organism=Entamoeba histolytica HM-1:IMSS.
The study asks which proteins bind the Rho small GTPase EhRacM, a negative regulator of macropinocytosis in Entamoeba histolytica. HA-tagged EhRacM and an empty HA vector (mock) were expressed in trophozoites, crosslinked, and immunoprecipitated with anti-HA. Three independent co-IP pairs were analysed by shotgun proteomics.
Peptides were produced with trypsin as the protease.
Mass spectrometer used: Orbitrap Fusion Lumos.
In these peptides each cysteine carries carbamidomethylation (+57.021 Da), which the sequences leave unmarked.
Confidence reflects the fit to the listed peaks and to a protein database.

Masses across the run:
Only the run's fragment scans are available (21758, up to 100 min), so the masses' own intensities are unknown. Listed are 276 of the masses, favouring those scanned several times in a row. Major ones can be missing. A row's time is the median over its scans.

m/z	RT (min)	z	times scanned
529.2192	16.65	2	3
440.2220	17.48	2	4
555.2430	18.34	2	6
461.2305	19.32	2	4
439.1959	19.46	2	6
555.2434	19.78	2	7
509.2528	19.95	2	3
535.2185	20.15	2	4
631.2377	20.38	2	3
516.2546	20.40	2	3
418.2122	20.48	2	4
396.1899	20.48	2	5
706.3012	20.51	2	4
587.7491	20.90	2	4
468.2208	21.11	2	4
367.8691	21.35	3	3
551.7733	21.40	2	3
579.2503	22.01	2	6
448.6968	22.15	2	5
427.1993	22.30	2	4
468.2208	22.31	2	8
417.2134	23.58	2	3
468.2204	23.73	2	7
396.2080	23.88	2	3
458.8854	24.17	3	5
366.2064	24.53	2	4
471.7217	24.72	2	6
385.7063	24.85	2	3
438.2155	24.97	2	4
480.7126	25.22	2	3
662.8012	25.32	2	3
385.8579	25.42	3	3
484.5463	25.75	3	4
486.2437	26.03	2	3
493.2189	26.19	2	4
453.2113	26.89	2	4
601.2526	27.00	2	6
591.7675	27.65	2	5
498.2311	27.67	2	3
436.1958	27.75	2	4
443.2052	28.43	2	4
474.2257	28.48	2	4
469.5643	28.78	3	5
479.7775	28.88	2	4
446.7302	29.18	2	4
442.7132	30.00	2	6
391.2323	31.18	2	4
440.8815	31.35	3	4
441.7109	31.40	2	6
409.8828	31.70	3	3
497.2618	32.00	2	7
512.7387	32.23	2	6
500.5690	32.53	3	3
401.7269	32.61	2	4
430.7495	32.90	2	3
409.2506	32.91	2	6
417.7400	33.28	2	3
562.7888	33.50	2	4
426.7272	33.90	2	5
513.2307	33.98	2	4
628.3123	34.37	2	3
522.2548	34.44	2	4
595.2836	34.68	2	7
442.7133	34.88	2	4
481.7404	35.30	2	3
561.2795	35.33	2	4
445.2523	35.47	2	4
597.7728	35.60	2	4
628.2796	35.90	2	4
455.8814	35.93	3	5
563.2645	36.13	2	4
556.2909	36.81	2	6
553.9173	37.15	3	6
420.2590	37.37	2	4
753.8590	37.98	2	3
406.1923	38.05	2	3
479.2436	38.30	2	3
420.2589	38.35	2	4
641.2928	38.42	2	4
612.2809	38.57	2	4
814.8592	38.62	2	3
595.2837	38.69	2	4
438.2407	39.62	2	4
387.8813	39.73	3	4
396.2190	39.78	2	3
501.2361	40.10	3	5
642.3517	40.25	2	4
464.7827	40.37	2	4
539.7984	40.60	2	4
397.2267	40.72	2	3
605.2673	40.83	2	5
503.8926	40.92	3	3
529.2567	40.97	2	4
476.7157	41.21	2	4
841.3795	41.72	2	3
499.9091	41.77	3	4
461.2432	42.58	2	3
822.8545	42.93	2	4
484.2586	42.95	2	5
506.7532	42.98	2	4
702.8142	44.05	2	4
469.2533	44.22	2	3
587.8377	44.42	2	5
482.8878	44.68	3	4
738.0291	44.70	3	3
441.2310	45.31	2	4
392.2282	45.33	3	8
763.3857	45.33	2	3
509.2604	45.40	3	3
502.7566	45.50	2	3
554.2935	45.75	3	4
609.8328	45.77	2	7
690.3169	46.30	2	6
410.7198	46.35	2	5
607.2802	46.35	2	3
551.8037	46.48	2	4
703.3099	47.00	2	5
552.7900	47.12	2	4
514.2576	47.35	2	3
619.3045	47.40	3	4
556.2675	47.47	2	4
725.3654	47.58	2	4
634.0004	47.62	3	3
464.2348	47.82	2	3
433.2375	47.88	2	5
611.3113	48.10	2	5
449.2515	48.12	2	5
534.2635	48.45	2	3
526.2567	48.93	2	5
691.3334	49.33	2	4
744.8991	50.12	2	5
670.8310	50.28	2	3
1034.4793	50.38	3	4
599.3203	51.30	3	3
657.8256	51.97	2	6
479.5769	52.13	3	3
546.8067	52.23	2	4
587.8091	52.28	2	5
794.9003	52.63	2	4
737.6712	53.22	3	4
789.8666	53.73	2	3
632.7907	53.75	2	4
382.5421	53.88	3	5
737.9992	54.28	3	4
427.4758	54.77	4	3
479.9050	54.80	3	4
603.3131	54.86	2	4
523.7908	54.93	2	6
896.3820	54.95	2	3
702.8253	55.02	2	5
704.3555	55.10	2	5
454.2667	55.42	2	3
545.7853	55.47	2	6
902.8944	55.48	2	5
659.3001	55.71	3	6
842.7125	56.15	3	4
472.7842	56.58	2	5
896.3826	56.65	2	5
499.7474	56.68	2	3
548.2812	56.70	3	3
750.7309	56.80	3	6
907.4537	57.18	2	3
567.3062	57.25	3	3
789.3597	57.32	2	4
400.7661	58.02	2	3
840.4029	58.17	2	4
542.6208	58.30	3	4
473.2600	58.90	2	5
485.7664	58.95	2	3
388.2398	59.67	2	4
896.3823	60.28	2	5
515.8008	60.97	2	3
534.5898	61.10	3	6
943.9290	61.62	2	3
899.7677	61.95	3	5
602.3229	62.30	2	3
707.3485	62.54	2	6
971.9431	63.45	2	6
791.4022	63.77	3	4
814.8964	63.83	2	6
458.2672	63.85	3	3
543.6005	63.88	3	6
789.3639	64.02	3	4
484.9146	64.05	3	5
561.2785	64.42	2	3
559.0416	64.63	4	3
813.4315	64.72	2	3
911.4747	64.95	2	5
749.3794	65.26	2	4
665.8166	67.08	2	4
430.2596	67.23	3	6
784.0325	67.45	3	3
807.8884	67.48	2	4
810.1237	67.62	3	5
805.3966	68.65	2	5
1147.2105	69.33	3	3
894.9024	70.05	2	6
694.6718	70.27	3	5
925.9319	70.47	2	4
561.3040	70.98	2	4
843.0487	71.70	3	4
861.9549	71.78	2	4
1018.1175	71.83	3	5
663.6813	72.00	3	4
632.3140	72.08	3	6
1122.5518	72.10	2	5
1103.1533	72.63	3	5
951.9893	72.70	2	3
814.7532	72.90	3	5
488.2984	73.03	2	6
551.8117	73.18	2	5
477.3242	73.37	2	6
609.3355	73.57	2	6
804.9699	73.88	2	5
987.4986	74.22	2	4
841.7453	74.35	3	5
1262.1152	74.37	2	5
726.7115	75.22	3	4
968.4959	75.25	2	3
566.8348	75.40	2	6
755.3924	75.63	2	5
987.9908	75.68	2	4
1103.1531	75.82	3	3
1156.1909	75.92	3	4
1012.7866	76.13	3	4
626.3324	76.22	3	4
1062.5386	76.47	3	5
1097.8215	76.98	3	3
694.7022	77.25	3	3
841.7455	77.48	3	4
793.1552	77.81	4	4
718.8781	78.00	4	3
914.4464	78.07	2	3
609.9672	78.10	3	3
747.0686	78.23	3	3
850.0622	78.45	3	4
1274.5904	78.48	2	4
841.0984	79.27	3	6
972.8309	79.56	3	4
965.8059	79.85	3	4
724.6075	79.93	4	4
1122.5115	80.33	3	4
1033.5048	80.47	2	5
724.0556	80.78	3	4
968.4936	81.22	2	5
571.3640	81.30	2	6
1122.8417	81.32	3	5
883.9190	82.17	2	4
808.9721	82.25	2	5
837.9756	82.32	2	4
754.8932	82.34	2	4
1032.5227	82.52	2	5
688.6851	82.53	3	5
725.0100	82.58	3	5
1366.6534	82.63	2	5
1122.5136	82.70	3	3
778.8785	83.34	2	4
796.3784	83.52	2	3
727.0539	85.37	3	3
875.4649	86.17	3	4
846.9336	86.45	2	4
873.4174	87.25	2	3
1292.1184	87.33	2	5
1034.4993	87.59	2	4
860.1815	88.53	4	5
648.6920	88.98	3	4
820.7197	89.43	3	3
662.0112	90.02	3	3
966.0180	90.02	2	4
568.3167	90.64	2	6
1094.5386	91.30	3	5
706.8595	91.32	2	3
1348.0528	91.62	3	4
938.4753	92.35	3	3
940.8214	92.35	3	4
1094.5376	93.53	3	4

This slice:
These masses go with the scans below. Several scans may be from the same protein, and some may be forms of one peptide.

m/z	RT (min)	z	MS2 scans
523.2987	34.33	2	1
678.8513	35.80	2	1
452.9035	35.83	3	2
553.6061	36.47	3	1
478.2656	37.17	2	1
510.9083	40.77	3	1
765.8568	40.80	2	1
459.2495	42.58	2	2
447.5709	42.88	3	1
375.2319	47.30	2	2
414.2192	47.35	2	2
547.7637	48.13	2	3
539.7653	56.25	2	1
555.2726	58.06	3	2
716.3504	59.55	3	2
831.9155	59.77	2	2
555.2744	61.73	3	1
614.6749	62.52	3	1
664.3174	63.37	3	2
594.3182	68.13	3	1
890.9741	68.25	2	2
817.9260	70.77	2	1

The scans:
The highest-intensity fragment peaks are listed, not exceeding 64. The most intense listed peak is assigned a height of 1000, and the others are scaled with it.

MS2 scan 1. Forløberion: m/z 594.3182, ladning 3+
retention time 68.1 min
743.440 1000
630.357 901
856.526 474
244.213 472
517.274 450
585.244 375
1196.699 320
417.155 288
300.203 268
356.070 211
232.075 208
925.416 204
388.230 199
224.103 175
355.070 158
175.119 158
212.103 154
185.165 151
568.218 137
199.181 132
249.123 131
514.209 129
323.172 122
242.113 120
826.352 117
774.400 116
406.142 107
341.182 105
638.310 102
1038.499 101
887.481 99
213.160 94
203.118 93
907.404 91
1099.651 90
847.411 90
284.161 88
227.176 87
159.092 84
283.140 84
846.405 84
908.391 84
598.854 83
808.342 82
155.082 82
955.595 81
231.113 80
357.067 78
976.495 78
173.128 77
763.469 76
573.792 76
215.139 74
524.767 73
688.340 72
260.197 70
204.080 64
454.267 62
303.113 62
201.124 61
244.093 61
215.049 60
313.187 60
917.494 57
What each peak is: y1 +R 175.119; y3 +NV 388.230; y4 +E 517.274; y5 +L 630.357; y6 +L 743.440; y7 +I 856.526; y8 +V 955.595; y10 +GS 1099.651; y11 +P 1196.699; y11++ 598.854; b2 +AC 232.075; b3 +A 303.113; b4 +N 417.155; b5 +P 514.209; b6 +A 585.244; b9 +PGS 826.352; b10 +V 925.416; b11 +I 1038.499; b6-NH3 568.218; b9-H2O 808.342; b10-H2O 907.404; b10-NH3 908.391; a2 204.080; int(PG) 155.082; int(VI-CO) 185.165; int(IL-CO) 199.181; int(NP) 212.103; int(VI) 213.160; int(PGS-H2O) 224.103; int(IL) 227.176; int(PGS) 242.113; int(EN) 244.093; int(ANP) 283.140; int(PAPG) 323.172; int(PGSV) 341.182; int(PGSVI) 454.267
Putative peptide: ACANPAPGSVILLENVR
Certainty: confident, 99%
From: Phosphoglycerate kinase (EHI_188180, C4M192)

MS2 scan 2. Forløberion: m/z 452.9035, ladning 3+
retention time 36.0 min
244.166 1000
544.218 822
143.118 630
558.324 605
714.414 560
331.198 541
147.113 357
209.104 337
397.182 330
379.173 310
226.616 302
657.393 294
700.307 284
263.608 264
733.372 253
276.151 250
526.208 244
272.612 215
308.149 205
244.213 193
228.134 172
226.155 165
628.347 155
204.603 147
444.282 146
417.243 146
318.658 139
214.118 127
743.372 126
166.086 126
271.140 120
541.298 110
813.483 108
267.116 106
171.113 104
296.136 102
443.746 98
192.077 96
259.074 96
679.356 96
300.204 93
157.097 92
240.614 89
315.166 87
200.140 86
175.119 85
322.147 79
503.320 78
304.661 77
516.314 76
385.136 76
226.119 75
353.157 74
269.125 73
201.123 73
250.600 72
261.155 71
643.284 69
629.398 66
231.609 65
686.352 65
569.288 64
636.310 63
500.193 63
What each peak is: y1 +K 147.113; y2 +P 244.166; y3 +S 331.198; y4 +L 444.282; y5 +N 558.324; y6 +V 657.393; y7 +G 714.414; y8 +V 813.483; b2 +AH 209.104; b3 +S 296.136; b4 +T 397.182; b5 +M[Oxidation] 544.218; b5++ 272.612; b6 +V 643.284; b6++ 322.147; b7 +G 700.307; y2-H2O 226.155; y3-H2O++ 157.097; y5-NH3 541.298; b4-H2O 379.173; b5-H2O 526.208; b5-H2O++ 263.608; b7-CH4SO 636.310; int(NL-CO) 200.140; int(LS) 201.123; int(VN) 214.118; int(NL) 228.134; int(GVN) 271.140; int(NLS) 315.166
Putative peptide: AHSTM[Oxidation]VGVNLSPK
Certainty: confident, 99%
From: Phosphoglycerate kinase (EHI_188180, C4M192)

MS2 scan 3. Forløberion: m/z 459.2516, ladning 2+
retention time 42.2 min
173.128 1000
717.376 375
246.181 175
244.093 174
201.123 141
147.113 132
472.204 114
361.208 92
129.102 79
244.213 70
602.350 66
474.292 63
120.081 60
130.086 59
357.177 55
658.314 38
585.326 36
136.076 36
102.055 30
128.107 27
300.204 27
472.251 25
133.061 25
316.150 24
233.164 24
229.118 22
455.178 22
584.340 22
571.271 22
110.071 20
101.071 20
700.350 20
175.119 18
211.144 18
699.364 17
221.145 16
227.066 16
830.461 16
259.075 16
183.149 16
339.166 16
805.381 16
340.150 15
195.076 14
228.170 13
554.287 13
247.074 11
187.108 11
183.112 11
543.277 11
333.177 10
What each peak is: y1 +K 147.113; y2 +V 246.181; y3 +D 361.208; y4 +I 474.292; y5 +Q 602.350; y6 +D 717.376; y7 +L 830.461; b2 +SL 201.123; b3 +D 316.150; y1-H2O 129.102; y1-NH3 130.086; y2-H2O 228.170; y5-H2O 584.340; y5-NH3 585.326; y6-H2O 699.364; y6-NH3 700.350; b2-H2O 183.112; a2 173.128; int(LD) 229.118; int(DQ) 244.093; int(LDQ) 357.177; int(DQID) 472.204; imm(Q) 101.071
Putative peptide: SLDQIDVK
Certainty: confident, 99%
From: Phosphoglycerate kinase (EHI_188180, C4M192)

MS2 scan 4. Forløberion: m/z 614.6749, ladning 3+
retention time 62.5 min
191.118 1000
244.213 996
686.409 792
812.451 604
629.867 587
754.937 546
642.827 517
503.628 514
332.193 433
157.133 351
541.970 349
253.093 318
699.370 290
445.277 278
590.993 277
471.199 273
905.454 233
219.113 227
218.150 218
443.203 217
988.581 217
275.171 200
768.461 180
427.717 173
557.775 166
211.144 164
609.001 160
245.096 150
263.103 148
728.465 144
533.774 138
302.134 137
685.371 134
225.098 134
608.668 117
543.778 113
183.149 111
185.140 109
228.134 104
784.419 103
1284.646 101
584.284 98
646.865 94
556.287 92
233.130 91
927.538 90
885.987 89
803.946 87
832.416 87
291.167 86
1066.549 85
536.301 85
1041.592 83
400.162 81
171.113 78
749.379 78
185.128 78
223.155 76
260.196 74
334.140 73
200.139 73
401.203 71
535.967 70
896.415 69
What each peak is: y2 +AK 218.150; y3 +G 275.171; y4 +G 332.193; y5 +L 445.277; y8 +LGI 728.465; y10 +PY 988.581; y12++ +NR 629.867; y13++ +I 686.409; y14++ +H 754.937; y14+++ 503.628; y15++ +D 812.451; y15+++ 541.970; y16++ +F 885.987; y16+++ 590.993; b2 +AF 219.113; b3 +D 334.140; b4 +H 471.199; b5 +I 584.284; b7++ +NR 427.717; b9++ +PY 557.775; b11 +LG 1284.646; b11++ 642.827; b12++ +I 699.370; b14++ +LG 784.419; y2-H2O 200.139; a2 191.118; a4 443.203; a5 556.287; precursor-H2O+++ 608.668; precursor-NH3+++ 609.001; int(LG) 171.113; int(DH-CO) 225.098; int(IN) 228.134; int(DH) 253.093; int(FD) 263.103; int(FDH) 400.162
Putative peptide: AFDHINRPYLGILGGAK
Certainty: confident, 99%
From: Phosphoglycerate kinase (EHI_188180, C4M192)

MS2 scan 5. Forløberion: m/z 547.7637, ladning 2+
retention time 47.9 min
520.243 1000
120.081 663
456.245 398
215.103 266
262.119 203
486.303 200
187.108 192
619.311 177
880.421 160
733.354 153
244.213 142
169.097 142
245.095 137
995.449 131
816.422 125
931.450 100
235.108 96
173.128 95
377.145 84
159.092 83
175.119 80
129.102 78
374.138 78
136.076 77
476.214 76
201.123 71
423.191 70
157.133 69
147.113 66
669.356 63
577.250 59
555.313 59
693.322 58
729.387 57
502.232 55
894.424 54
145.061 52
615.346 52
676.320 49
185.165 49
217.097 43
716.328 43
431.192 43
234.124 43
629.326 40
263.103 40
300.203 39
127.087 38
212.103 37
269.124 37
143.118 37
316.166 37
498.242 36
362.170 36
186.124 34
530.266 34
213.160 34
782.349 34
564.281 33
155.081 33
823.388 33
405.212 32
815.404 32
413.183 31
What each peak is: y1 +K 147.113; y3 +M[Oxidation]E 423.191; y4 +P 520.243; y5 +V 619.311; y6 +N 733.354; y7 +F 880.421; y8 +D 995.449; b2 +VD 215.103; b3 +F 362.170; b4 +N 476.214; y1-H2O 129.102; y4-CH4SO 456.245; y4-H2O 502.232; y5-CH4SO 555.313; y6-CH4SO 669.356; y6-NH3 716.328; y7-CH4SO 816.422; y8-CH4SO 931.450; a2 187.108; int(FN-CO) 234.124; int(DF-CO) 235.108; int(PM[Oxidation]) 245.095; int(FN) 262.119; int(DF) 263.103; int(PM[Oxidation]E) 374.138; int(DFN) 377.145; imm(F) 120.081
Putative peptide: VDFNVPM[Oxidation]EK
Certainty: confident, 99%
From: Phosphoglycerate kinase (EHI_188180, C4M192)

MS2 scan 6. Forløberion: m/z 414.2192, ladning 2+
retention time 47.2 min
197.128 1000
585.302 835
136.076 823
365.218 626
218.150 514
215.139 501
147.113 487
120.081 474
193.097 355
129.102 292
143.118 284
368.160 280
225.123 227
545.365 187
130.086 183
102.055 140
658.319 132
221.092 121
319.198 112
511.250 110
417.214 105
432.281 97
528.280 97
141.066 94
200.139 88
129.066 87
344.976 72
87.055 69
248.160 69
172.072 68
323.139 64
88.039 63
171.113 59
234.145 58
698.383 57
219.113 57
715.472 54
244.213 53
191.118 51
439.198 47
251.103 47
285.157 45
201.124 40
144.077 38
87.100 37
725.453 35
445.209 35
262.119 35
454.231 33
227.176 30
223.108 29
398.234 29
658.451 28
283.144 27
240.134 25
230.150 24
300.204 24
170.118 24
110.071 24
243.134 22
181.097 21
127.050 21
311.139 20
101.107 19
What each peak is: y1 +K 147.113; y2 +A 218.150; y3 +F 365.218; y4 +Y 528.280; y5 +G 585.302; y6 +L 698.383; b2 +EL 243.134; y1-H2O 129.102; y1-NH3 130.086; y2-H2O 200.139; y2-NH3 201.124; y4-NH3 511.250; b2-H2O 225.123; b4-H2O 445.209; a1 102.055; a2 215.139; int(LG-CO) 143.118; int(LG) 171.113; int(FA-CO) 191.118; int(GY-CO) 193.097; int(FA) 219.113; int(GY) 221.092; int(YF-CO) 283.144; int(YF) 311.139; int(GYF) 368.160; int(GYFA) 439.198; imm(K) 101.107; imm(F) 120.081; imm(Y) 136.076
Putative peptide: ELGYFAK
Certainty: confident, 99%
From: Phosphoglycerate kinase (EHI_188180, C4M192)

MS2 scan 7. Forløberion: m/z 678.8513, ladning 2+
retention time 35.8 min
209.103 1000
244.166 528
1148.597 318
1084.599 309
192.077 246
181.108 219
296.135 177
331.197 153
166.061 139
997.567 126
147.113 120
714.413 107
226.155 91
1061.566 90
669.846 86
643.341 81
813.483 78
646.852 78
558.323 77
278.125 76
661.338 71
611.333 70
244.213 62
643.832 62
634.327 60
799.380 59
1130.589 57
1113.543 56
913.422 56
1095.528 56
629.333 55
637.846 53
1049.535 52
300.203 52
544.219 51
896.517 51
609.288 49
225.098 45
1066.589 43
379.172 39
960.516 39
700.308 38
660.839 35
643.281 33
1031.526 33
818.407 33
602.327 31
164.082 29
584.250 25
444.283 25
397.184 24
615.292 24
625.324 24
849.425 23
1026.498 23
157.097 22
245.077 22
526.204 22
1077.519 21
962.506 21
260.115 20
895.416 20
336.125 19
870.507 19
The same neutral mass as scan 2, at another charge and at about the same time. Recurring here: scan 2's b7, y1, y2, y3, y4, y5, y7 and y8.
What each peak is: y1 +K 147.113; y2 +P 244.166; y3 +S 331.197; y4 +L 444.283; y5 +N 558.323; y7 +GV 714.413; y8 +V 813.483; y9 +M[Oxidation] 960.516; y10 +T 1061.566; y11 +S 1148.597; b2 +AH 209.103; b3 +S 296.135; b4 +T 397.184; b5 +M[Oxidation] 544.219; b6 +V 643.281; b7 +G 700.308; b8 +V 799.380; b9 +N 913.422; b10 +L 1026.498; b11 +S 1113.543; y2-H2O 226.155; y9-CH4SO 896.517; y10-CH4SO 997.567; y11-CH4SO 1084.599; y11-H2O 1130.589; y12-H2O++ 634.327; b3-H2O 278.125; b4-H2O 379.172; b5-H2O 526.204; b9-CH4SO 849.425; b9-H2O 895.416; b10-CH4SO 962.506; b11-CH4SO 1049.535; b11-H2O 1095.528; a2 181.108; a6 615.292; precursor-CH4SO++ 646.852; precursor-H2O++ 669.846; int(VG) 157.097; int(HS) 225.098; int(STM[Oxidation]) 336.125
Putative peptide: AHSTM[Oxidation]VGVNLSPK
Certainty: confident, 99%
From: Phosphoglycerate kinase (EHI_188180, C4M192)

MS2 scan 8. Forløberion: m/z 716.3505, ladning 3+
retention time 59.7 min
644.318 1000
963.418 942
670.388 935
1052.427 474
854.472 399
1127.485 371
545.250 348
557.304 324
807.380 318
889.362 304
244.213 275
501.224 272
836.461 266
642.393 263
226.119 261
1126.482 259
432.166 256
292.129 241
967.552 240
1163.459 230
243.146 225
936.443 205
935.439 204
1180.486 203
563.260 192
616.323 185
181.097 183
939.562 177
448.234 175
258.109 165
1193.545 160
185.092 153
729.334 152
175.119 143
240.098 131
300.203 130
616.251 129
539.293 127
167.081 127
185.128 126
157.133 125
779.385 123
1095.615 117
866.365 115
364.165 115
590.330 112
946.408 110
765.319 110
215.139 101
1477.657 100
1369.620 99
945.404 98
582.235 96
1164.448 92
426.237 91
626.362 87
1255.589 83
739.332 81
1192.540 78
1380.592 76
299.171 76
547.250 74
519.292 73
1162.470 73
What each peak is: y3 +GCK 364.165; y4 +H 501.224; y5 +D 616.251; y6 +L 729.334; y7 +C 889.362; y8 +Y 1052.427; y9 +Q 1180.486; y11 +SI 1380.592; y12 +P 1477.657; y12++ 739.332; b5 557.304; b6 +I 670.388; b8 +PS 854.472; b9 +I 967.552; b10 +Q 1095.615; y9-H2O 1162.470; y9-NH3 1163.459; y9-NH3++ 582.235; b5-H2O 539.293; b8-H2O 836.461; a6 642.393; a9 939.562; int(PSIQ) 426.237
Putative peptide: RIDATIPSIQYCLDHGCK
Certainty: confident, 99%
From: Phosphoglycerate kinase (EHI_188180, C4M192)

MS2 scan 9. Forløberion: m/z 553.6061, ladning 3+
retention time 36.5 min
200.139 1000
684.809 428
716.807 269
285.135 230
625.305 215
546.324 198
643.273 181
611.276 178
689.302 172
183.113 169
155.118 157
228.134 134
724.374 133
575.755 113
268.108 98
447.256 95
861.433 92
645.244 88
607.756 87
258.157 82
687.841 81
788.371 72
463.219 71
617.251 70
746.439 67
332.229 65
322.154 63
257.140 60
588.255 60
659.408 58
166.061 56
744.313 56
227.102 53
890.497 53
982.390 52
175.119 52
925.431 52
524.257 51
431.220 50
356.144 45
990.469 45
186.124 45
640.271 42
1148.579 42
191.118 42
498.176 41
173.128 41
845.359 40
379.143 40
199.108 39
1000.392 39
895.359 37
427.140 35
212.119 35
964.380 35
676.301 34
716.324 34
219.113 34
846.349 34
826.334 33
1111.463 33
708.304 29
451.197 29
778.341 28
What each peak is: y3 +GKK 332.229; y4 +D 447.256; y5 +V 546.324; y6 +I 659.408; y7 +S 746.439; y9 +GS 890.497; y11 +EE 1148.579; y13++ +PE 687.841; b2 +FH 285.135; b5 +PEE 640.271; b7 +EG 826.334; b9 +SS 1000.392; b8-H2O 895.359; b9-H2O 982.390; a2 257.140
Putative peptide: FHPEEEGSSIVDGKK
Certainty: confident, 99%
From: Phosphoglycerate kinase (EHI_188180, C4M192)
Looks chimeric with: NIFACEHVTHEM[Oxidation]R, 3+, precursor 553.92. Ions: y1 175.119; b2 228.134; y2 322.154; y3 451.197; y4 588.255; y5 689.302; y6 788.371; y7 925.431

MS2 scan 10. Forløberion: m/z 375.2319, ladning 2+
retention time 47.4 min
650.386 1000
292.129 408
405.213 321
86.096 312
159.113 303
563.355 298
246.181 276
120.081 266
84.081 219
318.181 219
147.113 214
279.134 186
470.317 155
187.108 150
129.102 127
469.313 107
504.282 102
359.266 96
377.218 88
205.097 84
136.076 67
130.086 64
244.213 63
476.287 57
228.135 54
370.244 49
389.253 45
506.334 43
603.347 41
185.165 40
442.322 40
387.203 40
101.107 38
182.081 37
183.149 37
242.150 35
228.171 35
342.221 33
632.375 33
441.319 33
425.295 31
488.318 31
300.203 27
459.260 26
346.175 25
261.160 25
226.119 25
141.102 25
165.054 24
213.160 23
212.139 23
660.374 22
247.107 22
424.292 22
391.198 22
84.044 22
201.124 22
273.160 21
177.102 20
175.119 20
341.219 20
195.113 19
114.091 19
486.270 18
What each peak is: y1 +K 147.113; y2 +V 246.181; y3 +L 359.266; y4 +F 506.334; y5 +G 563.355; y6 +S 650.386; b2 +VS 187.108; b4 +GF 391.198; b5 +L 504.282; b6 +V 603.347; y1-H2O 129.102; y1-NH3 130.086; y2-H2O 228.171; y6-H2O 632.375; b3-H2O 226.119; b5-H2O 486.270; a2 159.113; a5 476.287; int(GF-CO) 177.102; int(LV-CO) 185.165; int(GF) 205.097; int(LV) 213.160; int(FL) 261.160; int(SGF) 292.129; int(GFL) 318.181; int(SGFL) 405.213; imm(K-NH3) 84.081; imm(L/I) 86.096; imm(K) 101.107; imm(F) 120.081
Putative peptide: VSGFLVK
Certainty: confident, 99%
From: Phosphoglycerate kinase (EHI_188180, C4M192)

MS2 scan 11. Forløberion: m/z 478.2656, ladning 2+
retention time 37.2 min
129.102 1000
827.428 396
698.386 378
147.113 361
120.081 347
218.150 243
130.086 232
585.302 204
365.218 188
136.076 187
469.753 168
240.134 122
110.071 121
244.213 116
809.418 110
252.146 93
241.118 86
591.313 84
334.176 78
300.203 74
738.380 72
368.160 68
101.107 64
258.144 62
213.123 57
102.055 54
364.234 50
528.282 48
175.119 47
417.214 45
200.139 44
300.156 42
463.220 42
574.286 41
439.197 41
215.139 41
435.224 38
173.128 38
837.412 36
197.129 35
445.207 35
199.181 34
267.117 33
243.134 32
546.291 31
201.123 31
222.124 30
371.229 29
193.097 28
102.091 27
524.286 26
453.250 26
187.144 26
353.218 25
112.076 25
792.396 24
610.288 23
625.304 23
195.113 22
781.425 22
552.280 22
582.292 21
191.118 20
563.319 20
Against scan 6, the neutral mass is about 128.09 Da heavier. Shared peaks include scan 6's y1, y2, y3, y4, y5 and y6. Shifted by that mass: scan 6's b2 to 371.229 (b3 here).
What each peak is: y1 +K 147.113; y2 +A 218.150; y3 +F 365.218; y4 +Y 528.282; y5 +G 585.302; y6 +L 698.386; y7 +E 827.428; b2 +KE 258.144; b3 +L 371.229; b5 +GY 591.313; b6 +F 738.380; b7 +A 809.418; y1-H2O 129.102; y1-NH3 130.086; y2-H2O 200.139; y2-NH3 201.123; b2-H2O 240.134; b2-NH3 241.118; b3-H2O 353.218; b5-NH3 574.286; b7-NH3 792.396; a1 101.107; a5 563.319; a7 781.425; precursor-NH3++ 469.753; int(EL-CO) 215.139; int(EL) 243.134; int(ELG) 300.156; int(LGY) 334.176; int(GYF) 368.160; int(GYFA) 439.197; int(ELGY) 463.220; imm(E) 102.055; imm(F) 120.081; imm(Y) 136.076
Putative peptide: KELGYFAK
Certainty: confident, 99%
From: Phosphoglycerate kinase (EHI_188180, C4M192)

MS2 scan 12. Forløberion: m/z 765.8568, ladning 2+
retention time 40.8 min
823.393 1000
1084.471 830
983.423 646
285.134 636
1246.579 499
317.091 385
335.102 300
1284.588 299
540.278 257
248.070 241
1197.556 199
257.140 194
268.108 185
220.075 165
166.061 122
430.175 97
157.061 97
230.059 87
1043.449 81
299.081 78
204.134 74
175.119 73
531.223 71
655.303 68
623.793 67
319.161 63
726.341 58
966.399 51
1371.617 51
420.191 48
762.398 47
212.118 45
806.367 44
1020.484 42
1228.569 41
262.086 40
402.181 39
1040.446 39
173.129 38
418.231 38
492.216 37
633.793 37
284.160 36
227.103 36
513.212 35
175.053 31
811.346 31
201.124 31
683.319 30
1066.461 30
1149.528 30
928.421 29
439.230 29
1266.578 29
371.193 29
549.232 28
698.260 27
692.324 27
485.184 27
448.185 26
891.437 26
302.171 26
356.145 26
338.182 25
Against scan 9, this peptide measures about 128.10 Da lighter. Shared peaks include that scan's b2. Moved by the same mass: scan 9's y3 to 204.134 (y2 here), y4 to 319.161 (y3 here), y5 to 418.231 (y4 here), y9 to 762.398 (y8 here), y11 to 1020.484 (y10 here).
What each peak is: y2 +GK 204.134; y3 +D 319.161; y4 +V 418.231; y8 762.398; y9 +E 891.437; y10 +E 1020.484; y11 +E 1149.528; y12 +P 1246.579; y12++ 623.793; y13++ +H 692.324; b2 +FH 285.134; y12-H2O 1228.569; y13-H2O++ 683.319; b8-H2O++ 448.185; a2 257.140; int(PEE) 356.145; int(PEEE) 485.184
Putative peptide: FHPEEEGSSIVDGK
Certainty: confident, 99%
From: Phosphoglycerate kinase (EHI_188180, C4M192)
Looks chimeric with: CSSLTCPADTTYR, 2+, precursor 766.33. Ions: y1 175.119; b2 248.070; b3 335.102; y2 338.182; y3 439.230; y4 540.278; b5 549.232; y5 655.303; y6 726.341; y7 823.393; y8 983.423; y9 1084.471; y10 1197.556; y11 1284.588; y12 1371.617

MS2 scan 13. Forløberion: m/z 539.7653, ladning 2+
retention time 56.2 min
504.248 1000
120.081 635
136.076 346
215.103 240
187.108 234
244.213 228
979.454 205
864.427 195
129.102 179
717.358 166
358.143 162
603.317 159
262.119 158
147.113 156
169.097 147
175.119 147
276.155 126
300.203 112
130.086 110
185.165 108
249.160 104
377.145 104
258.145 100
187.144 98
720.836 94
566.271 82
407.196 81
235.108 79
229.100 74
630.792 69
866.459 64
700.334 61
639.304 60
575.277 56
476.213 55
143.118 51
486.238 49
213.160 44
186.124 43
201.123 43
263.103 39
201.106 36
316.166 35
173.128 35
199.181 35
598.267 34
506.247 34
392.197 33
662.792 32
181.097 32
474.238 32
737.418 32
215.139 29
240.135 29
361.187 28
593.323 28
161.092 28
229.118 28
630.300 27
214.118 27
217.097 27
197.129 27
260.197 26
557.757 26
Relative to scan 5, the neutral mass is about 16.00 Da lighter. The peaks in common include that scan's b2, b4 and y1. Shifted by that mass: scan 5's y3 to 407.196, y4 to 504.248, y5 to 603.317, y6 to 717.358, y7 to 864.427.
What each peak is: y1 +K 147.113; y2 +E 276.155; y3 +M 407.196; y4 +P 504.248; y5 +V 603.317; y6 +N 717.358; y7 +F 864.427; y8 +D 979.454; b2 +VD 215.103; b4 +FN 476.213; b5 +V 575.277; y1-H2O 129.102; y1-NH3 130.086; y2-H2O 258.145; y4-H2O 486.238; y6-NH3 700.334; a2 187.108; int(NV-CO) 186.124; int(VP) 197.129; int(PM-CO) 201.106; int(NV) 214.118; int(PM) 229.100; int(DF-CO) 235.108; int(FN) 262.119; int(DF) 263.103; int(PME) 358.143; int(FNV) 361.187; int(DFN) 377.145; imm(F) 120.081
Putative peptide: VDFNVPMEK
Certainty: confident, 99%
From: Phosphoglycerate kinase (EHI_188180, C4M192)

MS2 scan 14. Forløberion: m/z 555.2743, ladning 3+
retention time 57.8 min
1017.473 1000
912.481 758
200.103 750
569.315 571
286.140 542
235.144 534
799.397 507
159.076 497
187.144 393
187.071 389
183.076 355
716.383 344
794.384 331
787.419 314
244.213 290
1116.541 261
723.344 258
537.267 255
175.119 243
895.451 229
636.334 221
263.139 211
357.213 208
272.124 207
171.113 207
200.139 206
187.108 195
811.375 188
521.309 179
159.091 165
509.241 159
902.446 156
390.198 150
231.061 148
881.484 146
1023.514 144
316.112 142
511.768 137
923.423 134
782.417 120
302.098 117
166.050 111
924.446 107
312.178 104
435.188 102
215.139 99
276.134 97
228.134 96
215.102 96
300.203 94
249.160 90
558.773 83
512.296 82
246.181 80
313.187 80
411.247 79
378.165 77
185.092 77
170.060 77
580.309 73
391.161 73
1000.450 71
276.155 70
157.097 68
What each peak is: y1 +R 175.119; y2 +H 312.178; y3 +V 411.247; y4 +T 512.296; y5 +G 569.315; y6 +F 716.383; y7 +A 787.419; y8 +D 902.446; y9 +N[Deamidated] 1017.473; y9++ 509.241; y10 +V 1116.541; y10++ 558.773; b2 +LG 171.113; b3 +D 286.140; y5-H2O++ 276.155; y9-NH3 1000.450; int(GDV) 272.124; int(AFG) 276.134; int(N[Deamidated]DA) 302.098; int(DVY) 378.165; int(DAFG) 391.161; int(GDVY) 435.188
Putative peptide: LGDVYVN[Deamidated]DAFGTVHR
Certainty: confident, 99%
From: Phosphoglycerate kinase (EHI_188180, C4M192)

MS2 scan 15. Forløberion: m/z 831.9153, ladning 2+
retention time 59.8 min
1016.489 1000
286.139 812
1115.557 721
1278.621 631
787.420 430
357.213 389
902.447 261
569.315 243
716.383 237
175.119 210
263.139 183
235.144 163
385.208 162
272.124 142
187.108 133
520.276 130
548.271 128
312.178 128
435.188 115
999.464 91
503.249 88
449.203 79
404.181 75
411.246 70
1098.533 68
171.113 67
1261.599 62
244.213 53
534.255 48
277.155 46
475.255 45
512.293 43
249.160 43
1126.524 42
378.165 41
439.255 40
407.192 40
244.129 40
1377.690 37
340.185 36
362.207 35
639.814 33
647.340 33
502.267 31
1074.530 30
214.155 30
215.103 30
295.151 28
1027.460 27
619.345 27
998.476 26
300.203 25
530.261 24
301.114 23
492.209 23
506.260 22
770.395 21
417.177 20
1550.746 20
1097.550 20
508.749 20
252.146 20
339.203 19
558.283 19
Compared with scan 14, the neutral mass is about 0.99 Da lighter. Shared peaks include that scan's y1, y2, y3, y4, y5, y6, y7 and y8. Shifted by that mass, divided by the ion's charge: that scan's y9 to 1016.489, y9++ to 508.749, y10 to 1115.557, y10++ to 558.283.
What each peak is: y1 +R 175.119; y2 +H 312.178; y3 +V 411.246; y4 +T 512.293; y5 +G 569.315; y6 +F 716.383; y7 +A 787.420; y8 +D 902.447; y9 +N 1016.489; y9++ 508.749; y10 +V 1115.557; y10++ 558.283; y11 +Y 1278.621; y11++ 639.814; y12 +V 1377.690; b2 +LG 171.113; b3 +D 286.139; b4 +V 385.208; b5 +Y 548.271; b6 +V 647.340; y2-NH3 295.151; y7-NH3 770.395; y9-H2O 998.476; y9-NH3 999.464; y10-H2O 1097.550; y10-NH3 1098.533; y11-NH3 1261.599; b5-H2O 530.261; a4 357.213; a5 520.276; a6 619.345; int(DV-CO) 187.108; int(DV) 215.103; int(VY-CO) 235.144; int(VY) 263.139; int(GDV) 272.124; int(NDA) 301.114; int(VYV) 362.207; int(DVY) 378.165; int(GDVY) 435.188; int(YVND) 492.209
Putative peptide: LGDVYVNDAFGTVHR
Certainty: confident, 99%
From: Phosphoglycerate kinase (EHI_188180, C4M192)

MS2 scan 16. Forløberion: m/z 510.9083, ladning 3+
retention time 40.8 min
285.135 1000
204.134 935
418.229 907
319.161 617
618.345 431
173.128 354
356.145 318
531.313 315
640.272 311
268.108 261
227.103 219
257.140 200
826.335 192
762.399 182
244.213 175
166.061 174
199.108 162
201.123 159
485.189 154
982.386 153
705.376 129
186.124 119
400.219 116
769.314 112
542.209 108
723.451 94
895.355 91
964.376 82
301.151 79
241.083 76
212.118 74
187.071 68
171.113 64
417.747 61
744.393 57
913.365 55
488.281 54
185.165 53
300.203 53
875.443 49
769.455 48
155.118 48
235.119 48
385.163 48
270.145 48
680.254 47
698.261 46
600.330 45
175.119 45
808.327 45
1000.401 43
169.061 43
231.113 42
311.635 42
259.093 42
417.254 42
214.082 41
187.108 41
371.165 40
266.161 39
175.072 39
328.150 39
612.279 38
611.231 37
Same neutral mass as scan 12, in a different charge state and at about the same time. Recurring here: scan 12's b2, y2, y3, y4 and y8.
What each peak is: y2 +GK 204.134; y3 +D 319.161; y4 +V 418.229; y5 +I 531.313; y5++ 266.161; y6 +S 618.345; y7 +S 705.376; y8 +G 762.399; b2 +FH 285.135; b5 +PEE 640.272; b6 +E 769.314; b6++ 385.163; b7 +G 826.335; b8 +S 913.365; b9 +S 1000.401; y2-H2O 186.124; y2-NH3 187.108; y3-H2O 301.151; y4-H2O 400.219; y6-H2O 600.330; y8-H2O 744.393; b5-H2O++ 311.635; b7-H2O 808.327; b8-H2O 895.355; b9-H2O 982.386; a2 257.140; a5 612.279; int(EG-H2O) 169.061; int(SI-CO) 173.128; int(SS) 175.072; int(EG) 187.071; int(PE-CO) 199.108; int(SI) 201.123; int(PE) 227.103; int(HP) 235.119; int(EE-H2O) 241.083; int(EE) 259.093; int(PEE) 356.145; int(PEEE) 485.189; int(PEEEG) 542.209
Putative peptide: FHPEEEGSSIVDGK
Certainty: confident, 99%
From: Phosphoglycerate kinase (EHI_188180, C4M192)

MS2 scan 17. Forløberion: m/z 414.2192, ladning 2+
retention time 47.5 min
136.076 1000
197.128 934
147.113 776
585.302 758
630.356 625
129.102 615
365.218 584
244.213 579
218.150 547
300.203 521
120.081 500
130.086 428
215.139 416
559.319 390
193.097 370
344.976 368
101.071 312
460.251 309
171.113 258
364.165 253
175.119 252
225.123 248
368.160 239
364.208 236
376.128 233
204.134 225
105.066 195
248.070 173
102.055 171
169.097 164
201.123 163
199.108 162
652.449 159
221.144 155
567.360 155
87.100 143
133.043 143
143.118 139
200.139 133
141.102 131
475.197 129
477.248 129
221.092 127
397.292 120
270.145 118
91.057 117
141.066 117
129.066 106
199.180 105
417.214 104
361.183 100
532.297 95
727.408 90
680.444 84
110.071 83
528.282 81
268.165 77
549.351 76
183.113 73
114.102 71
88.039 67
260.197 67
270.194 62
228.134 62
The same precursor as scan 6 and at about the same time. The peaks in common include scan 6's y1, y2, y3, y4 and y5.
What each peak is: y1 +K 147.113; y2 +A 218.150; y3 +F 365.218; y4 +Y 528.282; y5 +G 585.302; y1-H2O 129.102; y1-NH3 130.086; y2-H2O 200.139; y2-NH3 201.123; b2-H2O 225.123; a1 102.055; a2 215.139; int(GYF) 368.160; imm(F) 120.081; imm(Y) 136.076
Putative peptide: ELGYFAK
Certainty: confident, 99%
From: Phosphoglycerate kinase (EHI_188180, C4M192)

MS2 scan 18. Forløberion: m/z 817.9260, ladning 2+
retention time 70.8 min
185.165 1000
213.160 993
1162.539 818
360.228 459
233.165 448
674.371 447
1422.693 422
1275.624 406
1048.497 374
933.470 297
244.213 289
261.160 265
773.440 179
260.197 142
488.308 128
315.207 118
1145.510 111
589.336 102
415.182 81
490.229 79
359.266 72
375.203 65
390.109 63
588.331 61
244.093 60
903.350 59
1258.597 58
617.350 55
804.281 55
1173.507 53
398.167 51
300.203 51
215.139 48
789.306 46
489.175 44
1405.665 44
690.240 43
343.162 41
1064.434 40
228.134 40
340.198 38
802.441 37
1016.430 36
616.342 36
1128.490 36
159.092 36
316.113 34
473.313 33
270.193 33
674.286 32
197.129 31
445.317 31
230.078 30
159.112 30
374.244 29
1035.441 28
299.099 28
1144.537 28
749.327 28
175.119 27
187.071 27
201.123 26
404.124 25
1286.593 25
What each peak is: y2 +IK 260.197; y3 +V 359.266; y4 +E 488.308; y5 +E 617.350; y6 +G 674.371; y7 +V 773.440; y8 +C 933.470; y9 +D 1048.497; y10 +N 1162.539; y11 +L 1275.624; y12 +F 1422.693; b2 +VI 213.160; b3 +F 360.228; b4 +L 473.313; y10-H2O 1144.537; y10-NH3 1145.510; y12-NH3 1405.665; a2 185.165; a4 445.317; int(GE) 187.071; int(LN) 228.134; int(ND) 230.078; int(IF-CO) 233.165; int(IF) 261.160; int(GEE) 316.113; int(LND) 343.162; int(IFL) 374.244; int(FLN) 375.203; int(NDC) 390.109; int(VGEE) 415.182; int(NDCV) 489.175; int(FLND) 490.229
Putative peptide: VIFLNDCVGEEVIK
Certainty: confident, 99%
From: Phosphoglycerate kinase (EHI_188180, C4M192)

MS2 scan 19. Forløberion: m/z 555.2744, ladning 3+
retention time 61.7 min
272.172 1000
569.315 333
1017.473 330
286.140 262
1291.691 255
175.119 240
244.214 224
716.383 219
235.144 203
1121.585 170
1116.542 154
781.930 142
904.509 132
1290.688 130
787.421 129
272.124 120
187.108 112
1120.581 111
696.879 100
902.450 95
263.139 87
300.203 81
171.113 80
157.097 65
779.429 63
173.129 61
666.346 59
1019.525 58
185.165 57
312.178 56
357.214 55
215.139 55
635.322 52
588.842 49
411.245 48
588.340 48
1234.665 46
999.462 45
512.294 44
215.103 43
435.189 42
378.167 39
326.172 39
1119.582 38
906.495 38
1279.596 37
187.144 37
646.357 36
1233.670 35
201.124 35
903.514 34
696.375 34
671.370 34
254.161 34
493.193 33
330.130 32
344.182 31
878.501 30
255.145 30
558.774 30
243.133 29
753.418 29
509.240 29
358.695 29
Same precursor as scan 14, but 4 min later. The peaks in common include scan 14's y5, y6, y7, y8, y9, y9++, y10 and y10++.
What each peak is: y1 +R 175.119; y2 +H 312.178; y3 +V 411.245; y4 +T 512.294; y5 +G 569.315; y6 +F 716.383; y6++ 358.695; y7 +A 787.421; y8 +D 902.450; y9 +N[Deamidated] 1017.473; y9++ 509.240; y10 +V 1116.542; y10++ 558.774; y11 +Y 1279.596; b2 +LG 171.113; b3 +D 286.140; y9-H2O 999.462; int(GDV) 272.124; int(VN[Deamidated]D) 330.130; int(DVY) 378.167; int(GDVY) 435.189; int(YVN[Deamidated]D) 493.193
Putative peptide: LGDVYVN[Deamidated]DAFGTVHR
Certainty: confident, 99%
From: Phosphoglycerate kinase (EHI_188180, C4M192)

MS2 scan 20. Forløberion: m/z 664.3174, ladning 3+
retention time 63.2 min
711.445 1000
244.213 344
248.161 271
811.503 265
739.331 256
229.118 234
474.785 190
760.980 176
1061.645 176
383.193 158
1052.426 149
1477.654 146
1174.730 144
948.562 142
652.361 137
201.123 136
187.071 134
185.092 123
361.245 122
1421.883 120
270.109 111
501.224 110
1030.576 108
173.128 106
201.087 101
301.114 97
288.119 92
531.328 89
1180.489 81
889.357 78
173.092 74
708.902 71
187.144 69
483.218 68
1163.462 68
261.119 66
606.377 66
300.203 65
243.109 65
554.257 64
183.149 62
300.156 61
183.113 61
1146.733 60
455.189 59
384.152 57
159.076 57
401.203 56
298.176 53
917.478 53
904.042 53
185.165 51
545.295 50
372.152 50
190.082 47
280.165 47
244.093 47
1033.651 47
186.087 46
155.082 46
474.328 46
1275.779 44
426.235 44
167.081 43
Compared with scan 8, this peptide measures about 156.10 Da lighter. The peaks in common include that scan's y4, y7, y8, y9, y12 and y12++. Shifted by that mass: that scan's b5 to 401.203 (b4 here).
What each peak is: y4 501.224; y7 +CLD 889.357; y8 +Y 1052.426; y9 +Q 1180.489; y12 +PSI 1477.654; y12++ 739.331; b2 +ID 229.118; b3 +A 300.156; b4 +T 401.203; y9-NH3 1163.462; b4-H2O 383.193; a2 201.123; int(DAT-H2O) 270.109; int(IPS-H2O) 280.165; int(DAT) 288.119; int(IPS) 298.176; int(PSIQ) 426.235
Putative peptide: IDATIPSIQYCLDHGCK
Certainty: confident, 99%
From: Phosphoglycerate kinase (EHI_188180, C4M192)

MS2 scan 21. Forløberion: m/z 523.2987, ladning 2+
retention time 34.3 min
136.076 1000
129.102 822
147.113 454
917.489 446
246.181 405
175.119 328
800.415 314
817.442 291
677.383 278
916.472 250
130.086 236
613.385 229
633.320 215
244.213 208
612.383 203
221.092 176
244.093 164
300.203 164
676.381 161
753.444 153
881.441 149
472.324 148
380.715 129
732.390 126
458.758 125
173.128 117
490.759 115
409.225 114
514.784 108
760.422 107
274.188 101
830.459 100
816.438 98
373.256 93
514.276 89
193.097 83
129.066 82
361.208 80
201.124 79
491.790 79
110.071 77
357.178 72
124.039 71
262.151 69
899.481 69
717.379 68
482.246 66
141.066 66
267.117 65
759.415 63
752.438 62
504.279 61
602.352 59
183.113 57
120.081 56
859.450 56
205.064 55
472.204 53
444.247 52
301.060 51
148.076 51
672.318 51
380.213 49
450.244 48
Against scan 3, this peptide measures about 128.09 Da heavier. The peaks in common include that scan's y1, y2, y3, y5, y6 and y7. Moved by the same mass: scan 3's b3 to 444.247 (b4 here).
What each peak is: y1 +K 147.113; y2 +V 246.181; y3 +D 361.208; y5 +QI 602.352; y6 +D 717.379; y7 +L 830.459; y8 +S 917.489; b4 444.247; b7 +QID 800.415; b8 +V 899.481; b8++ 450.244; y1-H2O 129.102; y1-NH3 130.086; precursor-NH3++ 514.784; int(LDQ) 357.178; int(DQID) 472.204
Putative peptide: KSLDQIDVK
Certainty: confident, 99%
From: Phosphoglycerate kinase (EHI_188180, C4M192)

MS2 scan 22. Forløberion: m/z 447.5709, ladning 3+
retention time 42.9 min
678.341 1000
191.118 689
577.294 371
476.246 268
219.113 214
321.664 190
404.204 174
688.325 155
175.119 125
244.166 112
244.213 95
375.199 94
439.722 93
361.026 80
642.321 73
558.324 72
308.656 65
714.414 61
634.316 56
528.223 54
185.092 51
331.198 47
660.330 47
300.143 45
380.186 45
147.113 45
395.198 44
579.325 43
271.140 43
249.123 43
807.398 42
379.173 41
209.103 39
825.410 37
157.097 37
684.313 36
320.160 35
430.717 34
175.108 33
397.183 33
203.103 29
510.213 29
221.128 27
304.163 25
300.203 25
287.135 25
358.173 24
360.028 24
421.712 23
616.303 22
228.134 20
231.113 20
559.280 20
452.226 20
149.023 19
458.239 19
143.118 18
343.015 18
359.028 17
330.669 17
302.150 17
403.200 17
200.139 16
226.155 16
Compared with scan 7, this peptide measures about 16.00 Da lighter. Shared peaks include that scan's b2, b4, y1, y2, y3, y5 and y7. Shifted by that mass: that scan's b5 to 528.223, b7 to 684.313.
What each peak is: y1 +K 147.113; y2 +P 244.166; y3 +S 331.198; y5 +NL 558.324; y7 +GV 714.414; b2 +AH 209.103; b4 +ST 397.183; b5 +M 528.223; b7 +VG 684.313; y2-H2O 226.155; y3-H2O++ 157.097; b4-H2O 379.173; b5-H2O 510.213
Putative peptide: AHSTMVGVNLSPK
Certainty: probable, 90%
From: Phosphoglycerate kinase (EHI_188180, C4M192)

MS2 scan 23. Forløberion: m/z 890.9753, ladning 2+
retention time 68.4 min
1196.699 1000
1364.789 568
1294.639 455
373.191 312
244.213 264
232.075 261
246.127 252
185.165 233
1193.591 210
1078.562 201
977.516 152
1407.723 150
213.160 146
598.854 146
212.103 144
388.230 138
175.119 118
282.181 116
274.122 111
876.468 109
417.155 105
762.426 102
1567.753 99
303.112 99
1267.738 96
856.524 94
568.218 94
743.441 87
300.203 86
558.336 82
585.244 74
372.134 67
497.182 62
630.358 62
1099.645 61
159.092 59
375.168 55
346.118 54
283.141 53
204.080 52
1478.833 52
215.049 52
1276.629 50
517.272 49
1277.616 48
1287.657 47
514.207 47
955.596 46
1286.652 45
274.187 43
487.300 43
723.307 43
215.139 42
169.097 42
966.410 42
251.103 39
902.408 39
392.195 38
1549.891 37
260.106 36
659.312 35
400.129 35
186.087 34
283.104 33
Same neutral mass as scan 1, at another charge and at about the same time. Recurring here: scan 1's y4, y5, y6, y7, y8, y10, y11 and y11++.
What each peak is: y1 +R 175.119; y2 +V 274.187; y3 +N 388.230; y4 +E 517.272; y5 +L 630.358; y6 +L 743.441; y7 +I 856.524; y8 +V 955.596; y10 +GS 1099.645; y11 +P 1196.699; y11++ 598.854; y12 +A 1267.738; y13 +P 1364.789; y14 +N 1478.833; b2 +AC 232.075; b3 +A 303.112; b4 +N 417.155; b5 +P 514.207; b6 +A 585.244; b4-NH3 400.129; b5-NH3 497.182; b6-NH3 568.218; a2 204.080; int(PA) 169.097; int(AN) 186.087; int(NP) 212.103; int(ANP) 283.141; int(CAN) 346.118
Putative peptide: ACANPAPGSVILLENVR
Certainty: confident, 99%
From: Phosphoglycerate kinase (EHI_188180, C4M192)
Looks chimeric with: LVCITDTTNGFAVNVR, 2+, precursor 890.46. Ions: b2 213.160; b3 373.191; y4 487.300; y5 558.336; y7 762.426; y8 876.468; y9 977.516; y10 1078.562; y11 1193.591; y12 1294.639; y13 1407.723; y14 1567.753

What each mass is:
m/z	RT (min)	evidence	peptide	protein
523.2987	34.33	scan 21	KSLDQIDVK	Phosphoglycerate kinase (C4M192)
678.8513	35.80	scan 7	AHSTM[Oxidation]VGVNLSPK	Phosphoglycerate kinase (C4M192)
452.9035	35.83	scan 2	AHSTM[Oxidation]VGVNLSPK	Phosphoglycerate kinase (C4M192)
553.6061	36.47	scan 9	FHPEEEGSSIVDGKK	Phosphoglycerate kinase (C4M192)
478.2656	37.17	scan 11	KELGYFAK	Phosphoglycerate kinase (C4M192)
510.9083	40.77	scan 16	FHPEEEGSSIVDGK	Phosphoglycerate kinase (C4M192)
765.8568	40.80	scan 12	FHPEEEGSSIVDGK	Phosphoglycerate kinase (C4M192)
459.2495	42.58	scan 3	SLDQIDVK	Phosphoglycerate kinase (C4M192)
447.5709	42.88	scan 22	AHSTMVGVNLSPK	Phosphoglycerate kinase (C4M192)
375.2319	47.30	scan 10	VSGFLVK	Phosphoglycerate kinase (C4M192)
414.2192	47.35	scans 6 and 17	ELGYFAK	Phosphoglycerate kinase (C4M192)
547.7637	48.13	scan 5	VDFNVPM[Oxidation]EK	Phosphoglycerate kinase (C4M192)
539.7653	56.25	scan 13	VDFNVPMEK	Phosphoglycerate kinase (C4M192)
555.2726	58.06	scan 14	LGDVYVN[Deamidated]DAFGTVHR	Phosphoglycerate kinase (C4M192)
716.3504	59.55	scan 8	RIDATIPSIQYCLDHGCK	Phosphoglycerate kinase (C4M192)
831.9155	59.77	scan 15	LGDVYVNDAFGTVHR	Phosphoglycerate kinase (C4M192)
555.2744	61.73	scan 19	LGDVYVN[Deamidated]DAFGTVHR	Phosphoglycerate kinase (C4M192)
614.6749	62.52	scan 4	AFDHINRPYLGILGGAK	Phosphoglycerate kinase (C4M192)
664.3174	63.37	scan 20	IDATIPSIQYCLDHGCK	Phosphoglycerate kinase (C4M192)
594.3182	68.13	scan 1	ACANPAPGSVILLENVR	Phosphoglycerate kinase (C4M192)
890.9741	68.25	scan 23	ACANPAPGSVILLENVR	Phosphoglycerate kinase (C4M192)
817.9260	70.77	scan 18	VIFLNDCVGEEVIK	Phosphoglycerate kinase (C4M192)

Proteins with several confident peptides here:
- Scans 1, 2, 3, 4, 5, 6, 7, 8, 9, 10, 11, 12, 13, 14, 15, 16, 17, 18, 19, 20, 21, 22 and 23: 15 peptides of Phosphoglycerate kinase (EHI_188180, C4M192). These scans cover residues 6-14, 22-30, 38-55, 91-136 and 154-213 of its 415 residues.